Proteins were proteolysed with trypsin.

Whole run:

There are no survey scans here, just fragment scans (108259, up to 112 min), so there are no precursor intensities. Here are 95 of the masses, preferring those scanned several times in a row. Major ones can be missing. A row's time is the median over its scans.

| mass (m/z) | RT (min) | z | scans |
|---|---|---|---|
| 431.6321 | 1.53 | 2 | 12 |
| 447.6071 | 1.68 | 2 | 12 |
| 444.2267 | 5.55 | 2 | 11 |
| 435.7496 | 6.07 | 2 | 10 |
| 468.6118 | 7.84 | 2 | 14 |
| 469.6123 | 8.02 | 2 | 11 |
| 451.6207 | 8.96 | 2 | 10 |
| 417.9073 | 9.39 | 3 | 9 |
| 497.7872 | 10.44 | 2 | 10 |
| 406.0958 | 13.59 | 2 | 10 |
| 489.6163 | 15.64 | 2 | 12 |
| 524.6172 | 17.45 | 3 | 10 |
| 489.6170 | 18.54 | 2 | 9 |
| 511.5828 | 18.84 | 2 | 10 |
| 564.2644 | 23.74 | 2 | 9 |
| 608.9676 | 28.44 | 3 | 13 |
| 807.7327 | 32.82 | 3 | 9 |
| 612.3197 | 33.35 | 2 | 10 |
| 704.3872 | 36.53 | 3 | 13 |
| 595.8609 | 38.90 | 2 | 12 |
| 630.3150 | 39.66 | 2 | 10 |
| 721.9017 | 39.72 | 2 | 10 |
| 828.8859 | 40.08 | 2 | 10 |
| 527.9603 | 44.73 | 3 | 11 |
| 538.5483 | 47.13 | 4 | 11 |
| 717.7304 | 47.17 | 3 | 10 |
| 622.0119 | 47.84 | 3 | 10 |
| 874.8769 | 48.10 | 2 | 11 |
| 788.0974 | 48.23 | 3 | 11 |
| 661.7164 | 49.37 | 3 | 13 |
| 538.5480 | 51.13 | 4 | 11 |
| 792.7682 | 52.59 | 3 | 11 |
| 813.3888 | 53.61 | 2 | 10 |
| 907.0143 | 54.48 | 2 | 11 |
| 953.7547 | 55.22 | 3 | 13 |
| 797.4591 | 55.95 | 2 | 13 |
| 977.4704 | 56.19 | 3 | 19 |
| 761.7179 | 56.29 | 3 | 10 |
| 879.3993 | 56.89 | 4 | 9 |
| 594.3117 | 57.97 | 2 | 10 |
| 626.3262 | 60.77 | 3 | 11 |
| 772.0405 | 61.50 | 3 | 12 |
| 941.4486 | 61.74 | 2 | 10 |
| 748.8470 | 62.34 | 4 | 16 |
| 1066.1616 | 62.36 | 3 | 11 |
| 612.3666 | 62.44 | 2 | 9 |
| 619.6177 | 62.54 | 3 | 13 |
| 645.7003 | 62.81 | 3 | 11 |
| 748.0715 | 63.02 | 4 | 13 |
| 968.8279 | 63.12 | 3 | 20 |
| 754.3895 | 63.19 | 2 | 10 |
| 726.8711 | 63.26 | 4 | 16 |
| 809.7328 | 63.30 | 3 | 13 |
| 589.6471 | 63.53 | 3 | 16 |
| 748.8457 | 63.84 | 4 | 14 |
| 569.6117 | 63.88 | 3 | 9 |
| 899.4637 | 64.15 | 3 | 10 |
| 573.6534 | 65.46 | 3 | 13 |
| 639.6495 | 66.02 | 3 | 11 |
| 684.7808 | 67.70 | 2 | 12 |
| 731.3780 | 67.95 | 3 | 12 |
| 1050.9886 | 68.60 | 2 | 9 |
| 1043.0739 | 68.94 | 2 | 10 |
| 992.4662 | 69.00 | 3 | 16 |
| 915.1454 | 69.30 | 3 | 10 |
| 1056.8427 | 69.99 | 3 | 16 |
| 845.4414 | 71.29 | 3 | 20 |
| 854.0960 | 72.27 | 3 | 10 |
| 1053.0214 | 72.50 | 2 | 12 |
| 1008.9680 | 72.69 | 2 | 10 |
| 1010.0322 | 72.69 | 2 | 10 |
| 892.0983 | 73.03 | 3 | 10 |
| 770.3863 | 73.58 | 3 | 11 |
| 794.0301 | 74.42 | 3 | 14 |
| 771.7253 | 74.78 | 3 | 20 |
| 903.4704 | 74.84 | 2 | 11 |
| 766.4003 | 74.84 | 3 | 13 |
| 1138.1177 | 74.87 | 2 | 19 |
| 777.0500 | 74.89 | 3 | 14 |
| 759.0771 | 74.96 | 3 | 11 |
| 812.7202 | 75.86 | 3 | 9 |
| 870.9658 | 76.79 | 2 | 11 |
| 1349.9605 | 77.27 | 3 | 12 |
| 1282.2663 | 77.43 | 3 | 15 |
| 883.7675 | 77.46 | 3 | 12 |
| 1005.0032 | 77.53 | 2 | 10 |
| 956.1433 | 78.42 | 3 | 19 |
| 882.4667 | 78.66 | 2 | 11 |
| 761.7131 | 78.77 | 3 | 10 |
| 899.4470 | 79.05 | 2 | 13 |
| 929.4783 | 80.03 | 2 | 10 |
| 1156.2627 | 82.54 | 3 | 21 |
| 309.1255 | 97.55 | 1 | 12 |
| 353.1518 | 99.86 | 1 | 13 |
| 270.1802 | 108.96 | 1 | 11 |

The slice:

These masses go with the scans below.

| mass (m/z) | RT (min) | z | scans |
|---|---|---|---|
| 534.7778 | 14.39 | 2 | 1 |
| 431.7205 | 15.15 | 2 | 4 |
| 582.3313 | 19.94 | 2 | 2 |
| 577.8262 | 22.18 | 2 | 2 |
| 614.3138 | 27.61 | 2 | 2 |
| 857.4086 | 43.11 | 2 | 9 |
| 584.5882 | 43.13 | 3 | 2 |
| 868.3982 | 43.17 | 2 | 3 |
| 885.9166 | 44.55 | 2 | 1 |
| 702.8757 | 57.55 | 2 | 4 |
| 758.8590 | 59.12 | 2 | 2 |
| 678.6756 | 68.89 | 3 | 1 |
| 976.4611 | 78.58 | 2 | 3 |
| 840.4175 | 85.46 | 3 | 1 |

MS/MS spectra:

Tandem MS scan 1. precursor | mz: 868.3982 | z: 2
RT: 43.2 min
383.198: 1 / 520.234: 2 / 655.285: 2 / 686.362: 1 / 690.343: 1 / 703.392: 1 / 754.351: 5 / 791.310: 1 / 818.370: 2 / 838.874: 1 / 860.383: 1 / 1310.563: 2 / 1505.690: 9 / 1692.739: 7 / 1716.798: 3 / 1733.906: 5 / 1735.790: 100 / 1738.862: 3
Sequence: TEPVPDQDELDQLSK with a sodium ion in place of a proton (+21.982 Da); the site is not settled (prob. 40%)
Marked peaks: precursor 1735.79, y13 1505.69, y11^2 655.29, y6-NH3 686.36, y6 703.39

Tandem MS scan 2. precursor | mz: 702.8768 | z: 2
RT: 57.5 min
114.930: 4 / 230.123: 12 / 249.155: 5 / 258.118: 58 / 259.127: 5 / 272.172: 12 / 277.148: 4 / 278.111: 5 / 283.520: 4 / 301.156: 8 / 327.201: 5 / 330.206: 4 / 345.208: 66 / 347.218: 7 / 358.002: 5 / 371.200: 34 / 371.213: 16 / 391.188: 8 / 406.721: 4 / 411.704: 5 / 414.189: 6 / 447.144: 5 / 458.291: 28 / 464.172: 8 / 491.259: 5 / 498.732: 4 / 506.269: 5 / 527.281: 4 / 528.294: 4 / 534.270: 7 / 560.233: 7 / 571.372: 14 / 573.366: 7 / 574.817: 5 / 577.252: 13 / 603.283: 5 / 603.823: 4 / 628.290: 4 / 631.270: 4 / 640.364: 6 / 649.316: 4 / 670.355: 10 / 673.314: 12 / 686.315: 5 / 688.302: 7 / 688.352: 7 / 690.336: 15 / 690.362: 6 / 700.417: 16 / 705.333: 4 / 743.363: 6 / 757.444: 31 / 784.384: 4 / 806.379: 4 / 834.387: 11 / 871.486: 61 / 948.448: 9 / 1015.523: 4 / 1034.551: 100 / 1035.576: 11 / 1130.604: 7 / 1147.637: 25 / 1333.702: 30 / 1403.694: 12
Sequence: AWIYNGEILPTK (prob. 99%)
Marked peaks: y9 1034.55, y3 345.21, y8 871.49, y7 757.44, y11 1333.70, y4 458.29, y10 1147.64, y6 700.42, b3 371.21, y5 571.37, b7 834.39, b4 534.27, b6-NH3 688.30, y10-NH3 1130.60, YN internal 278.11, y3-H2O 327.20, a7 806.38, b6 705.33

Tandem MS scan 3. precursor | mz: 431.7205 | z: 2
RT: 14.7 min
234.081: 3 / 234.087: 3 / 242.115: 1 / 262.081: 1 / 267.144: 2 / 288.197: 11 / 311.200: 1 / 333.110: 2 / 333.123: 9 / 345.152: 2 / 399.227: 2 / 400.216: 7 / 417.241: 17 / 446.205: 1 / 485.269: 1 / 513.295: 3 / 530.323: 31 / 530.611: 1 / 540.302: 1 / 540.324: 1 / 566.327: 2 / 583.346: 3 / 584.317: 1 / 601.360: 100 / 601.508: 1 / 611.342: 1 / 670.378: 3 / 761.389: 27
Sequence: TC(cam)AIELR (prob. 99%)
Marked peaks: y5 601.36, y4 530.32, y6 761.39, y3 417.24, y2 288.20, b3 333.12, y3-NH3 400.22, a2 234.09, y5-H2O 583.35, y4-NH3 513.30, y3-H2O 399.23, C(cam)AI internal 345.15, b2 262.08, b4 446.21

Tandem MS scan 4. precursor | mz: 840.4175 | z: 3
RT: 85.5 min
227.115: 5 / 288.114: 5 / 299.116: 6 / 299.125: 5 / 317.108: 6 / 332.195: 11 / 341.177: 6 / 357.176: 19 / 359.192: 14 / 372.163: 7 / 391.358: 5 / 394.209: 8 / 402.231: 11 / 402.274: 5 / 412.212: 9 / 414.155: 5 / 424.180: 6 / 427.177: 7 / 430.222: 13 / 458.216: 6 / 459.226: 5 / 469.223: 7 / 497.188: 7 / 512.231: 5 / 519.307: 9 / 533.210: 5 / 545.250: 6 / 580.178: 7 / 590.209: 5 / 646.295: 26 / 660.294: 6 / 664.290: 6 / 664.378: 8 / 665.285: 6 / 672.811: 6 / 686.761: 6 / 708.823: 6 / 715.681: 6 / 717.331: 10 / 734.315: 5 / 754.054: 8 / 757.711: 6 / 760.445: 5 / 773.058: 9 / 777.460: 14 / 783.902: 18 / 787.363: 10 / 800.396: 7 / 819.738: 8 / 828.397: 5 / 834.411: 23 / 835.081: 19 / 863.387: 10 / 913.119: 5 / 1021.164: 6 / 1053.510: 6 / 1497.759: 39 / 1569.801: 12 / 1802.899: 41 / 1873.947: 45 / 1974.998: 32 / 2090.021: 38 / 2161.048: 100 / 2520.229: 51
Sequence: STGIADTASFAPEAEFFIFDKVR (prob. 90%)
Marked peaks: y19 2161.05, y16 1873.95, y15 1802.90, y12 1497.76, y18 2090.02, y17 1975.00, b7 646.30, precursor-H2O^3 834.41, GIAD internal 357.18, y6 777.46, b4 359.19, b5 430.22, a5 402.23, b8 717.33, b5-H2O 412.21, y5 664.38, PEAE internal 427.18, b4-H2O 341.18, b6 545.25, y3 402.27, y6-NH3 760.45

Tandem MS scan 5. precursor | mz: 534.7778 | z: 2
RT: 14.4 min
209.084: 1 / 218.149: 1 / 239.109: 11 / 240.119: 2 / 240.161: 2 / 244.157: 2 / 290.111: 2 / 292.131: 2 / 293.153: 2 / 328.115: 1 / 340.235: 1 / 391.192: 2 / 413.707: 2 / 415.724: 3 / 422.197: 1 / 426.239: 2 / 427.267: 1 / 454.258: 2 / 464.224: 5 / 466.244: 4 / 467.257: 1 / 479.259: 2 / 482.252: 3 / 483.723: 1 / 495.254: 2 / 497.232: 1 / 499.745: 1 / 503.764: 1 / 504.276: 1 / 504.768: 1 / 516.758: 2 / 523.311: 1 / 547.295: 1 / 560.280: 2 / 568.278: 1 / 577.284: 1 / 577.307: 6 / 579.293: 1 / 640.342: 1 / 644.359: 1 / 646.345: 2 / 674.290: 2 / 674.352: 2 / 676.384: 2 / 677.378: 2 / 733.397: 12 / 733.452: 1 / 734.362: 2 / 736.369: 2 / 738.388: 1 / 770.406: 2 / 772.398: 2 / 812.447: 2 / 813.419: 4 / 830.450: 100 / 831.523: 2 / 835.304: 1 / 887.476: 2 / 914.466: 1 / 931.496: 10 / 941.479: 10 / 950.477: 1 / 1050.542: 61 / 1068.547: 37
Sequence: HTPGVLSMAR (prob. 99%)
Marked peaks: y8 830.45, precursor 1068.55, y7 733.40, b2 239.11, y9 931.50, y5 577.31, y4 464.22, y8-NH3 813.42, y8^2 415.72, b7-H2O 674.35, y5-NH3 560.28, y9-NH3 914.47

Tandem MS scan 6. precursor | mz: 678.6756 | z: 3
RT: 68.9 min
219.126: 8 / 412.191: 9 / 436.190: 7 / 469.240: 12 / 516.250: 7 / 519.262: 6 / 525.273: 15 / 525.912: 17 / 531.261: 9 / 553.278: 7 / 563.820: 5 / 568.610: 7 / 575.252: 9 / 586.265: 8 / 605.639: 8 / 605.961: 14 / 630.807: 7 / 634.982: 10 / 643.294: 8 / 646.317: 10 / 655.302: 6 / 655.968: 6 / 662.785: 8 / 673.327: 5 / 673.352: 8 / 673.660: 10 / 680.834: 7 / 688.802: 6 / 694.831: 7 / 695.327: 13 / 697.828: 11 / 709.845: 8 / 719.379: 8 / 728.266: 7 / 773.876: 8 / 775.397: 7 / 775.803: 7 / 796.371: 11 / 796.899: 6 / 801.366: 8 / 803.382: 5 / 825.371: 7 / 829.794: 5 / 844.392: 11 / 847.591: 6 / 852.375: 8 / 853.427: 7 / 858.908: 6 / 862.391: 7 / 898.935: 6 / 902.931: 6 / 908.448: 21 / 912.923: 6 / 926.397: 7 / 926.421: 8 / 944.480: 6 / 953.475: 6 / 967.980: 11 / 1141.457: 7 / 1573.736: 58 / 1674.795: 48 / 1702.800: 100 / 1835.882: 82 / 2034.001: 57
Sequence: VVGGEDARPHSWPWQISL (prob. 80%)
Marked peaks: b15 1702.80, y16 1835.88, b16^2 908.45, y17^2 967.98, b12^2 646.32, b11^2 553.28, b13^2 694.83, y13^2 796.90

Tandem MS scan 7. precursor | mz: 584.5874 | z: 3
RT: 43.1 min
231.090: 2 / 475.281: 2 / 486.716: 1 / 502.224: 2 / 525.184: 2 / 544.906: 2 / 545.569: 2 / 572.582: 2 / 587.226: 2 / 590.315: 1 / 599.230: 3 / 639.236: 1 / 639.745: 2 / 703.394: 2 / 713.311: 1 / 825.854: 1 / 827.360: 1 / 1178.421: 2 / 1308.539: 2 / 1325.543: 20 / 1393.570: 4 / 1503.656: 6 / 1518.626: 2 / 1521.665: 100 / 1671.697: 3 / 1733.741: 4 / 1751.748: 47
Sequence: TEPVPDQDELDQLSK with a calcium ion in place of two protons (+37.947 Da); the site is not settled (prob. 90%)
Marked peaks: y13 1521.67, precursor 1751.75, y11 1325.54, y13-H2O 1503.66, y6 703.39, y11-NH3 1308.54, y4 475.28, b13 1518.63, y14^2 825.85, y5 590.32

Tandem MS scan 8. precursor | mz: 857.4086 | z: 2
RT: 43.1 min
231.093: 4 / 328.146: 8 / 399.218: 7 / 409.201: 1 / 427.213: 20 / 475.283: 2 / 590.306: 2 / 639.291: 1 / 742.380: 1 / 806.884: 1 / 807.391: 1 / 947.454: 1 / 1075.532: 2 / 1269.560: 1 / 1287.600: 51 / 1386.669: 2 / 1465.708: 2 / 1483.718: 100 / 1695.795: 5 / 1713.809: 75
Relative to scan 7, the neutral mass is about 37.94 Da lighter. Shared peaks include that scan's y4 and y5. Shifted by that mass, divided by the ion's charge: scan 7's y11 to 1287.60, y13 to 1483.72, y14^2 to 806.88.
Sequence: TEPVPDQDELDQLSK (prob. 99%)
Marked peaks: y13 1483.72, precursor 1713.81, y11 1287.60, b4 427.21, b3 328.15, a4 399.22, b2 231.09, y12 1386.67, y5 590.31, y4 475.28, y9 1075.53, y13-H2O 1465.71, y14^2+i 807.39, b4-H2O 409.20, y8 947.45, y13^2 742.38, b6 639.29, y14^2 806.88

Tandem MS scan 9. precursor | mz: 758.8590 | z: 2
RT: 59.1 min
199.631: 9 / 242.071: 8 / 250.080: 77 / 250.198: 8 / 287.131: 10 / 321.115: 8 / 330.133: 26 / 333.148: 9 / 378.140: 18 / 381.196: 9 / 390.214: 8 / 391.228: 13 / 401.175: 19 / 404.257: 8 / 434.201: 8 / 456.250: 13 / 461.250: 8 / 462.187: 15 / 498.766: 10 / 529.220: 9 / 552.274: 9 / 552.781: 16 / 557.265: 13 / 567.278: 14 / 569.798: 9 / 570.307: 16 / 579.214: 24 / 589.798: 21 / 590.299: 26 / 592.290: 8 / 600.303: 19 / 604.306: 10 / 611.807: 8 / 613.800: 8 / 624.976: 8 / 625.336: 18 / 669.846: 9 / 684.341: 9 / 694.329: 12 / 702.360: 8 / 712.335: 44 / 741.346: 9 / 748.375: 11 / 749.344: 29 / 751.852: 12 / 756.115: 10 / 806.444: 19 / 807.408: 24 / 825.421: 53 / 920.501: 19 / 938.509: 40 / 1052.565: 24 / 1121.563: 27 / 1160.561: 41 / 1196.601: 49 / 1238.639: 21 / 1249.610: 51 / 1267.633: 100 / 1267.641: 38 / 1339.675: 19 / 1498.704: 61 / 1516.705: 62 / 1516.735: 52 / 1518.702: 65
Sequence: EAGGFLHLINSGAAC(cam) (prob. 99%)
Marked peaks: precursor 1516.71, b8 825.42, b13-H2O 1249.61, b12 1196.60, b7 712.34, b9 938.51, b13 1267.64, b11-H2O 1121.56, b12-NH3^2 590.30, y6 579.21, b10 1052.57, b8-H2O 807.41, b12-H2O^2 589.80, b9-H2O 920.50, y4 378.14, b11^2 570.31, b6-H2O 557.27, y14^2 694.33, b14^2 669.85, a7 684.34

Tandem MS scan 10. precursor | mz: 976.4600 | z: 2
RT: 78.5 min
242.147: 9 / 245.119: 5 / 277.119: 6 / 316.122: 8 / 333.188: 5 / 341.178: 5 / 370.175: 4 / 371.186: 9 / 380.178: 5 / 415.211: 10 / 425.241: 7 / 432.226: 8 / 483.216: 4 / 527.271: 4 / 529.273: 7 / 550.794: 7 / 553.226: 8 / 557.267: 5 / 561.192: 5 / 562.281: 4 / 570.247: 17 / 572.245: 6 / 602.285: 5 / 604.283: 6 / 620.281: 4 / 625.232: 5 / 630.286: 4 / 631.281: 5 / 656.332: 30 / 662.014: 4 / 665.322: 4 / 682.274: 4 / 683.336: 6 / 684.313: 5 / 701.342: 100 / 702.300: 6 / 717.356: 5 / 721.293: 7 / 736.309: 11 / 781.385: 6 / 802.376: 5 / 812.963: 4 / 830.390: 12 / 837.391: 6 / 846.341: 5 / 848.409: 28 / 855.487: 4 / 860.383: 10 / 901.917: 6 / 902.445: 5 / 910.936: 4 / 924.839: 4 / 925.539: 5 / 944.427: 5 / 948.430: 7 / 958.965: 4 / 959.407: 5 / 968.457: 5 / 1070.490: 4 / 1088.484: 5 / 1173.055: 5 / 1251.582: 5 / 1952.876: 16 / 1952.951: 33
Sequence: IQEWVNNGYFPDGVNSL (prob. 90%)
Marked peaks: y7 701.34, b5 656.33, y8 848.41, PDGVNS internal 570.25, y8-H2O 830.39, y4-NH3 415.21, b2 242.15, b3 371.19, a4 529.27, y7-H2O 683.34, y6 604.28, b4 557.27, b10 1251.58, y7-NH3 684.31, PDGVN internal 483.22

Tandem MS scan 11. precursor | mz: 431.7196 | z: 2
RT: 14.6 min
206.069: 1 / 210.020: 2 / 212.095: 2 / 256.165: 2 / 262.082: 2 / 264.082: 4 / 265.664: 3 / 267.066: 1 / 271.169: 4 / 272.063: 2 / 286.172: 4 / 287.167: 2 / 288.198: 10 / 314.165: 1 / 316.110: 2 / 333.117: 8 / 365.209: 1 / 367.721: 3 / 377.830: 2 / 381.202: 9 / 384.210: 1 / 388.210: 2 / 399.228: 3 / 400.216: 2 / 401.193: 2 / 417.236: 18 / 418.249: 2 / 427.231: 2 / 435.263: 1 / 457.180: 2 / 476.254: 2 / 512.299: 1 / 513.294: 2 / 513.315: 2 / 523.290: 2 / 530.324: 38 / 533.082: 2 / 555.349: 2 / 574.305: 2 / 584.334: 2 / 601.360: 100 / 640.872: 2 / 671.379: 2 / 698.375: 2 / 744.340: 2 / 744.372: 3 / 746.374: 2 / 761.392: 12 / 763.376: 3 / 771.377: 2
The same precursor as scan 3 and at about the same time. The peaks in common include that scan's b2, b3, y2, y3, y4, y5 and y6.
Sequence: TC(cam)AIELR (prob. 95%)
Marked peaks: y5 601.36, y4 530.32, y3 417.24, y6 761.39, y2 288.20, y6^2 381.20, b3 333.12, y2-NH3 271.17, y6-NH3 744.37, y4^2 265.66, y3-H2O 399.23, y5-NH3 584.33, b2 262.08, y4-NH3 513.29, y3-NH3 400.22, AIE internal 314.17

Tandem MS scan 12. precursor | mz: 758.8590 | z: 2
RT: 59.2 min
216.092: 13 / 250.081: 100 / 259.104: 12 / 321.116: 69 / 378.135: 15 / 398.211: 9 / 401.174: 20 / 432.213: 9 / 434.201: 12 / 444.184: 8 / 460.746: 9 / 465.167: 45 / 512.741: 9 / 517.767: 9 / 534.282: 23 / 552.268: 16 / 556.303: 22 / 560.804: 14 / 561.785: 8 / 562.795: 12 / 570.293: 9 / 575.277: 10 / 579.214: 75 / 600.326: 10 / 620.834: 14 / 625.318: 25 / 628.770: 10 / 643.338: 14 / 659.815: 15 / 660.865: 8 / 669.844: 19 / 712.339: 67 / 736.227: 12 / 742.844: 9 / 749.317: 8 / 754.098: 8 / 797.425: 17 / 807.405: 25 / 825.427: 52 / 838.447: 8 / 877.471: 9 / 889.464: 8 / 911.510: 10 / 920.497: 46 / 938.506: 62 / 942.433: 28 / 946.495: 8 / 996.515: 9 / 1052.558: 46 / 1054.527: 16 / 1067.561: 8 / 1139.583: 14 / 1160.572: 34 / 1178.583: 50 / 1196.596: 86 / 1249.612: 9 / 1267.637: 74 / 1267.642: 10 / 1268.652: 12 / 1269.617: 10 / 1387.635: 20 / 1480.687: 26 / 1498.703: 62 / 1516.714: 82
Same precursor as scan 9 and at about the same time. Recurring here: scan 9's b8, b9, b10, b11^2, b12, b13, b14^2 and y6.
Sequence: EAGGFLHLINSGAAC(cam) (prob. 99%)
Marked peaks: y2 250.08, b12 1196.60, precursor 1516.71, y6 579.21, b7 712.34, b9 938.51, b8 825.43, b12-H2O 1178.58, b9-H2O 920.50, b10 1052.56, y5 465.17, y9 942.43, b13-H2O^2 625.32, b8-H2O 807.41, b14^2 669.84, a8 797.43, b11 1139.58, NSG internal 259.10, b13+i 1268.65, b13 1267.64, b6 575.28, b9-H2O^2 460.75, b11^2 570.29, b13-H2O 1249.61, b10-H2O^2 517.77, b5-H2O 444.18, b11-NH3^2 561.79

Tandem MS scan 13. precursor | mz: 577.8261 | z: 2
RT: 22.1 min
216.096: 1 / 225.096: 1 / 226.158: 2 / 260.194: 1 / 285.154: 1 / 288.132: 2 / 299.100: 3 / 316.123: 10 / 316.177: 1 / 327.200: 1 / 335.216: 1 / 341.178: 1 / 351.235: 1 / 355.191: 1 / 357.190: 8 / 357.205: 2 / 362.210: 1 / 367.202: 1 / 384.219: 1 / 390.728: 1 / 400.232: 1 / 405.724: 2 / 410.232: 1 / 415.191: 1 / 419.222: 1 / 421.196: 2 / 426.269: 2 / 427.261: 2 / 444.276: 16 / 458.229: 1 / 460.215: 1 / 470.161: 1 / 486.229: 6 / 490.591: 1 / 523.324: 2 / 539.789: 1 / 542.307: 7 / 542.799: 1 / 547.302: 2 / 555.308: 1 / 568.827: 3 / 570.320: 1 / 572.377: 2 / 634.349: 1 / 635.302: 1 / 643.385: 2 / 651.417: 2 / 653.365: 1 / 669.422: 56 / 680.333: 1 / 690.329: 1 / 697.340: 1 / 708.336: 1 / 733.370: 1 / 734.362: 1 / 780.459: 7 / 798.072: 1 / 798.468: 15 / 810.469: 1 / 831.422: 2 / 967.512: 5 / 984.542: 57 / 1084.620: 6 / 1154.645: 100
Sequence: AVWEPKPSLK (prob. 99%)
Marked peaks: precursor 1154.65, y8 984.54, y6 669.42, y4 444.28, y7 798.47, WE internal 316.12, b3 357.19, y7-H2O 780.46, y9^2 542.31, b4 486.23, y8-NH3 967.51, precursor-H2O^2 568.83, WE-CO internal 288.13, y6-H2O 651.42, y4-H2O 426.27, y5 572.38, VWE internal 415.19, y2 260.19, y6^2 335.22, y7-H2O^2 390.73

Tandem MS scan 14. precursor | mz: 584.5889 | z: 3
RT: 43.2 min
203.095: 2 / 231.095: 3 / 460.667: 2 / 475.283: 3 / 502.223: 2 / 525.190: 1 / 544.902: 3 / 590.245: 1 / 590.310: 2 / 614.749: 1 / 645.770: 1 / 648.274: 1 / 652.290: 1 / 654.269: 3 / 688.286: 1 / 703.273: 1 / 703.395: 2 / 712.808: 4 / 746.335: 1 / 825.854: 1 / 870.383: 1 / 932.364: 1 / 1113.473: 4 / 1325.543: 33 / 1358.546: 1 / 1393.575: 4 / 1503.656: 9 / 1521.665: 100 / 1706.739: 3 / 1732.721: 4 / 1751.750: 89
Same precursor as scan 7 and at about the same time. A modification may sit on another residue here, which would move the fragments between the two sites. Shared peaks include that scan's y4, y5, y6, y11, y13 and y14^2.
Sequence: TEPVPDQDELDQLSK with a calcium ion in place of two protons (+37.947 Da) (unlocalised) (prob. 90%)
Marked peaks: y13 1521.67, precursor 1751.75, y11 1325.54, y13-H2O 1503.66, y9 1113.47, y12^2 712.81, y11-H2O^2 654.27, b2 231.10, y4 475.28, y5 590.31, y6 703.40, y10^2 614.75, y14^2 825.85, PVPDQD internal 652.29, y7 870.38

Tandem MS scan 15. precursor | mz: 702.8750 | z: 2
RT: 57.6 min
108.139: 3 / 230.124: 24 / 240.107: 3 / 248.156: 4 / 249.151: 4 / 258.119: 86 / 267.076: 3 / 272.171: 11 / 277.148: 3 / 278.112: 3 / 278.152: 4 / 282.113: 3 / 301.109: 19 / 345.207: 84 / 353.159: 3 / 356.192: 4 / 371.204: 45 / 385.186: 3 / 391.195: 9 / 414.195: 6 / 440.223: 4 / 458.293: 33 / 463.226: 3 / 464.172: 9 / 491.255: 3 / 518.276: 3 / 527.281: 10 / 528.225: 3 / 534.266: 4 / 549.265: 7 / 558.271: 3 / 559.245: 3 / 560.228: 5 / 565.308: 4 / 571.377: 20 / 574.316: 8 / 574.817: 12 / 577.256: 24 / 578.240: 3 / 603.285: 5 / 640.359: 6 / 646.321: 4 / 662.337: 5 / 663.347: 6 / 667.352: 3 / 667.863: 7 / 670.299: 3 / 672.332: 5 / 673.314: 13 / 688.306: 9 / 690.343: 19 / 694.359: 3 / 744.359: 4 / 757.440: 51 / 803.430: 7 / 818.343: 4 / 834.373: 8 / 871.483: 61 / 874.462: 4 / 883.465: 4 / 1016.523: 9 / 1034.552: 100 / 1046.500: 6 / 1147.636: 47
The same precursor as scan 2 and at about the same time. The peaks in common include scan 2's b7, y3, y4, y5, y7, y8, y9 and y10.
Sequence: AWIYNGEILPTK (prob. 99%)
Marked peaks: y9 1034.55, b2 258.12, y3 345.21, y8 871.48, y7 757.44, y10 1147.64, b3 371.20, y4 458.29, a2 230.12, y5 571.38, NGE internal 301.11, IYN internal 391.20, b6-NH3 688.31, y9-H2O 1016.52, YNGE internal 464.17, y10^2 574.32, b7 834.37, NGEI internal 414.20, y2 248.16, b4 534.27, y10-H2O^2 565.31, b2-H2O 240.11, precursor-NH3^2 694.36, y11^2 667.35, WIY internal 463.23, YN internal 278.11

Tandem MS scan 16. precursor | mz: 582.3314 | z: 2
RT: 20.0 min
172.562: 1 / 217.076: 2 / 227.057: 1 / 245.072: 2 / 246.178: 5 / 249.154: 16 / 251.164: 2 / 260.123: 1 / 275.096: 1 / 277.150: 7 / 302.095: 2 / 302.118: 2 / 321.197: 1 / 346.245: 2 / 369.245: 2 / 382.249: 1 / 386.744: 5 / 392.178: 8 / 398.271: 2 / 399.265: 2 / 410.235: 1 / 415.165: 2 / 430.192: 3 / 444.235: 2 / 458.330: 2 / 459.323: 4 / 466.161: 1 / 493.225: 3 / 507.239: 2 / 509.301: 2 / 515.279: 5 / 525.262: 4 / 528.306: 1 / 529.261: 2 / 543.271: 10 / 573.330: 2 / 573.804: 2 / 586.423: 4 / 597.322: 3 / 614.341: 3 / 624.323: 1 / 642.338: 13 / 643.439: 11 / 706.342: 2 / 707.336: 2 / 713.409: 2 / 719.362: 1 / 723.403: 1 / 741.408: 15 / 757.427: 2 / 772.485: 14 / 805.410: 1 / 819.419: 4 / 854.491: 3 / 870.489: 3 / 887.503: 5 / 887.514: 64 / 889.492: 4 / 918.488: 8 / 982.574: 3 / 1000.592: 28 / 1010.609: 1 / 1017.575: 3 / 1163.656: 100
Sequence: YIDEGKLVVK (prob. 99%)
Marked peaks: precursor 1163.66, y8 887.51, y9 1000.59, a2 249.15, y7 772.49, y6 643.44, b8 918.49, b3 392.18, b2 277.15, y7^2 386.74, y2 246.18, y5 586.42, b7 819.42, DEGK internal 430.19, y9-H2O 982.57, y8-NH3 870.49, y4 458.33, precursor-H2O^2 573.33, b6 706.34, DEG internal 302.10, GKLV internal 398.27

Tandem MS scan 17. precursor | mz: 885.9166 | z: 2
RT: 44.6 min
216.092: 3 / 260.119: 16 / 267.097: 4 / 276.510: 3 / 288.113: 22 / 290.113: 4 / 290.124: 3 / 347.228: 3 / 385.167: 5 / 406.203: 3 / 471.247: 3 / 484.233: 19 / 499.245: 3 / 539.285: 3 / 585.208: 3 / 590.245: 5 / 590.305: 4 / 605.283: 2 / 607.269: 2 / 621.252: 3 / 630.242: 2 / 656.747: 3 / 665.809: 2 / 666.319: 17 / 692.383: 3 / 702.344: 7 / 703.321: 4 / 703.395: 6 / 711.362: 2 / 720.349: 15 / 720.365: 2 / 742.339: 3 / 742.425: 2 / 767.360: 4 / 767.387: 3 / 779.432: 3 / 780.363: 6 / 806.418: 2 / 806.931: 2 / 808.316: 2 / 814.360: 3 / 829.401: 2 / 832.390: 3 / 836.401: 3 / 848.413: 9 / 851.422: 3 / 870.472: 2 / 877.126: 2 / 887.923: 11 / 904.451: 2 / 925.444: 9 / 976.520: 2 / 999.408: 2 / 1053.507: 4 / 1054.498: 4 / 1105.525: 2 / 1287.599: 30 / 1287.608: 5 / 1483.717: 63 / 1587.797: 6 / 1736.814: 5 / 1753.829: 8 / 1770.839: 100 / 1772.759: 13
Sequence: (cam)-TEPVPDQDELDQLSK (prob. 40%)
Marked peaks: y13 1483.72, b2 288.11, b4 484.23, a2 260.12, y6 703.40, b3 385.17, y11 1287.61, y5 590.31, y3 347.23, PDQDE internal 585.21

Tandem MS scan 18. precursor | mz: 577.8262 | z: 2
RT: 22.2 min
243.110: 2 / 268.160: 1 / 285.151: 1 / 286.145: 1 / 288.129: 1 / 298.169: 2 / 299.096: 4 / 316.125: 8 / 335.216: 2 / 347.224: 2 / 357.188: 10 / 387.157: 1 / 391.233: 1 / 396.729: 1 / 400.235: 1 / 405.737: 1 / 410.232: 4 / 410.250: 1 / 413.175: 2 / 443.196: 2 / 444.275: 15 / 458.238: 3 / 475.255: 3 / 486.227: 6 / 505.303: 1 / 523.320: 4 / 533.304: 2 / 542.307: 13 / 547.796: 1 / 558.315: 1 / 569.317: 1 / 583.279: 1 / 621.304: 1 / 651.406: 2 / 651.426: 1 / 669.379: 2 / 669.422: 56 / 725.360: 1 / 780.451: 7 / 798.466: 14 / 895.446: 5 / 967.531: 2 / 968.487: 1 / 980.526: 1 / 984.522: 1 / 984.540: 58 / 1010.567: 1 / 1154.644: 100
The same precursor as scan 13 and at about the same time. Recurring here: that scan's b3, b4, y4, y6, y6^2, y7, y8 and y9^2.
Sequence: AVWEPKPSLK (prob. 99%)
Marked peaks: precursor 1154.64, y8 984.54, y6 669.42, y4 444.28, y7 798.47, y9^2 542.31, b3 357.19, WE internal 316.13, y7-H2O 780.45, b4 486.23, b8 895.45, PKPS internal 410.23, PKPSL internal 523.32, a4 458.24, y6-H2O 651.41, y6^2 335.22, y3 347.22, y9-H2O^2 533.30, WEP internal 413.18, b5 583.28, WE-CO internal 288.13, precursor-NH3^2 569.32

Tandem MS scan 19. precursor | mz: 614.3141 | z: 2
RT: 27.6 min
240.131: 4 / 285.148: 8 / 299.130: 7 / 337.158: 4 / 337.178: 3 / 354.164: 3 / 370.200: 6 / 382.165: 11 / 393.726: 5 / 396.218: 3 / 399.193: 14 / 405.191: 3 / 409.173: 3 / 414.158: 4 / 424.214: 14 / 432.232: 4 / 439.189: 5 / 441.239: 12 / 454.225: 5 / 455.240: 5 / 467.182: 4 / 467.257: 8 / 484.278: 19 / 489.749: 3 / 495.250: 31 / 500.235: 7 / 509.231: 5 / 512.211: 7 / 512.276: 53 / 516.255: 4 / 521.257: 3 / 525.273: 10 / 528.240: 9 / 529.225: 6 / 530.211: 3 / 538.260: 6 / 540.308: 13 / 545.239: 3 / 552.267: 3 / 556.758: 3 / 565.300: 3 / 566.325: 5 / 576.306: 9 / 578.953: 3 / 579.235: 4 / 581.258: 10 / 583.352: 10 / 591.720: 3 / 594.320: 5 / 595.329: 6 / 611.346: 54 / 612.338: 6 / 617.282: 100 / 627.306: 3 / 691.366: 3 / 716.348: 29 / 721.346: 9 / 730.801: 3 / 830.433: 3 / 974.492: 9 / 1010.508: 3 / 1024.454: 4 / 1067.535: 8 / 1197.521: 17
Sequence: AAAANIVPNSTGAA (prob. 90%)
Marked peaks: y7 617.28, b7 611.35, b6 512.28, b6-NH3 495.25, y8 716.35, a6 484.28, b5 399.19, b5-NH3 382.17, a7 583.35, b4 285.15, b12 1067.54, PNS internal 299.13, AANI internal 370.20, b7-NH3 594.32, b8-NH3 691.37, b11 1010.51

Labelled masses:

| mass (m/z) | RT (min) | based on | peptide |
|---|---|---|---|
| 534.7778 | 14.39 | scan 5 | HTPGVLSMAR |
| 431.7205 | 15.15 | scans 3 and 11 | TC(cam)AIELR |
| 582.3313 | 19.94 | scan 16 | YIDEGKLVVK |
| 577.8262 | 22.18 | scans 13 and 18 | AVWEPKPSLK |
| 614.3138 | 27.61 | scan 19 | AAAANIVPNSTGAA |
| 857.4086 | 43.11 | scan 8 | TEPVPDQDELDQLSK |
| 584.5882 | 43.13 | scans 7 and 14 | TEPVPDQDELDQLSK with a calcium ion in place of two protons (+37.947 Da); the site is not settled |
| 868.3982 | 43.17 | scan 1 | TEPVPDQDELDQLSK + a sodium ion in place of a proton (+21.982 Da) (site open) (only a guess) |
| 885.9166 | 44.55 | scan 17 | (cam)-TEPVPDQDELDQLSK (only a guess) |
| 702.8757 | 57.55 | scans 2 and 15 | AWIYNGEILPTK |
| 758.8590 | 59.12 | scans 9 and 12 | EAGGFLHLINSGAAC(cam) |
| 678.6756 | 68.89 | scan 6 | VVGGEDARPHSWPWQISL (uncertain) |
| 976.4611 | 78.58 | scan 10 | IQEWVNNGYFPDGVNSL |
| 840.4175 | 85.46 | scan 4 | STGIADTASFAPEAEFFIFDKVR |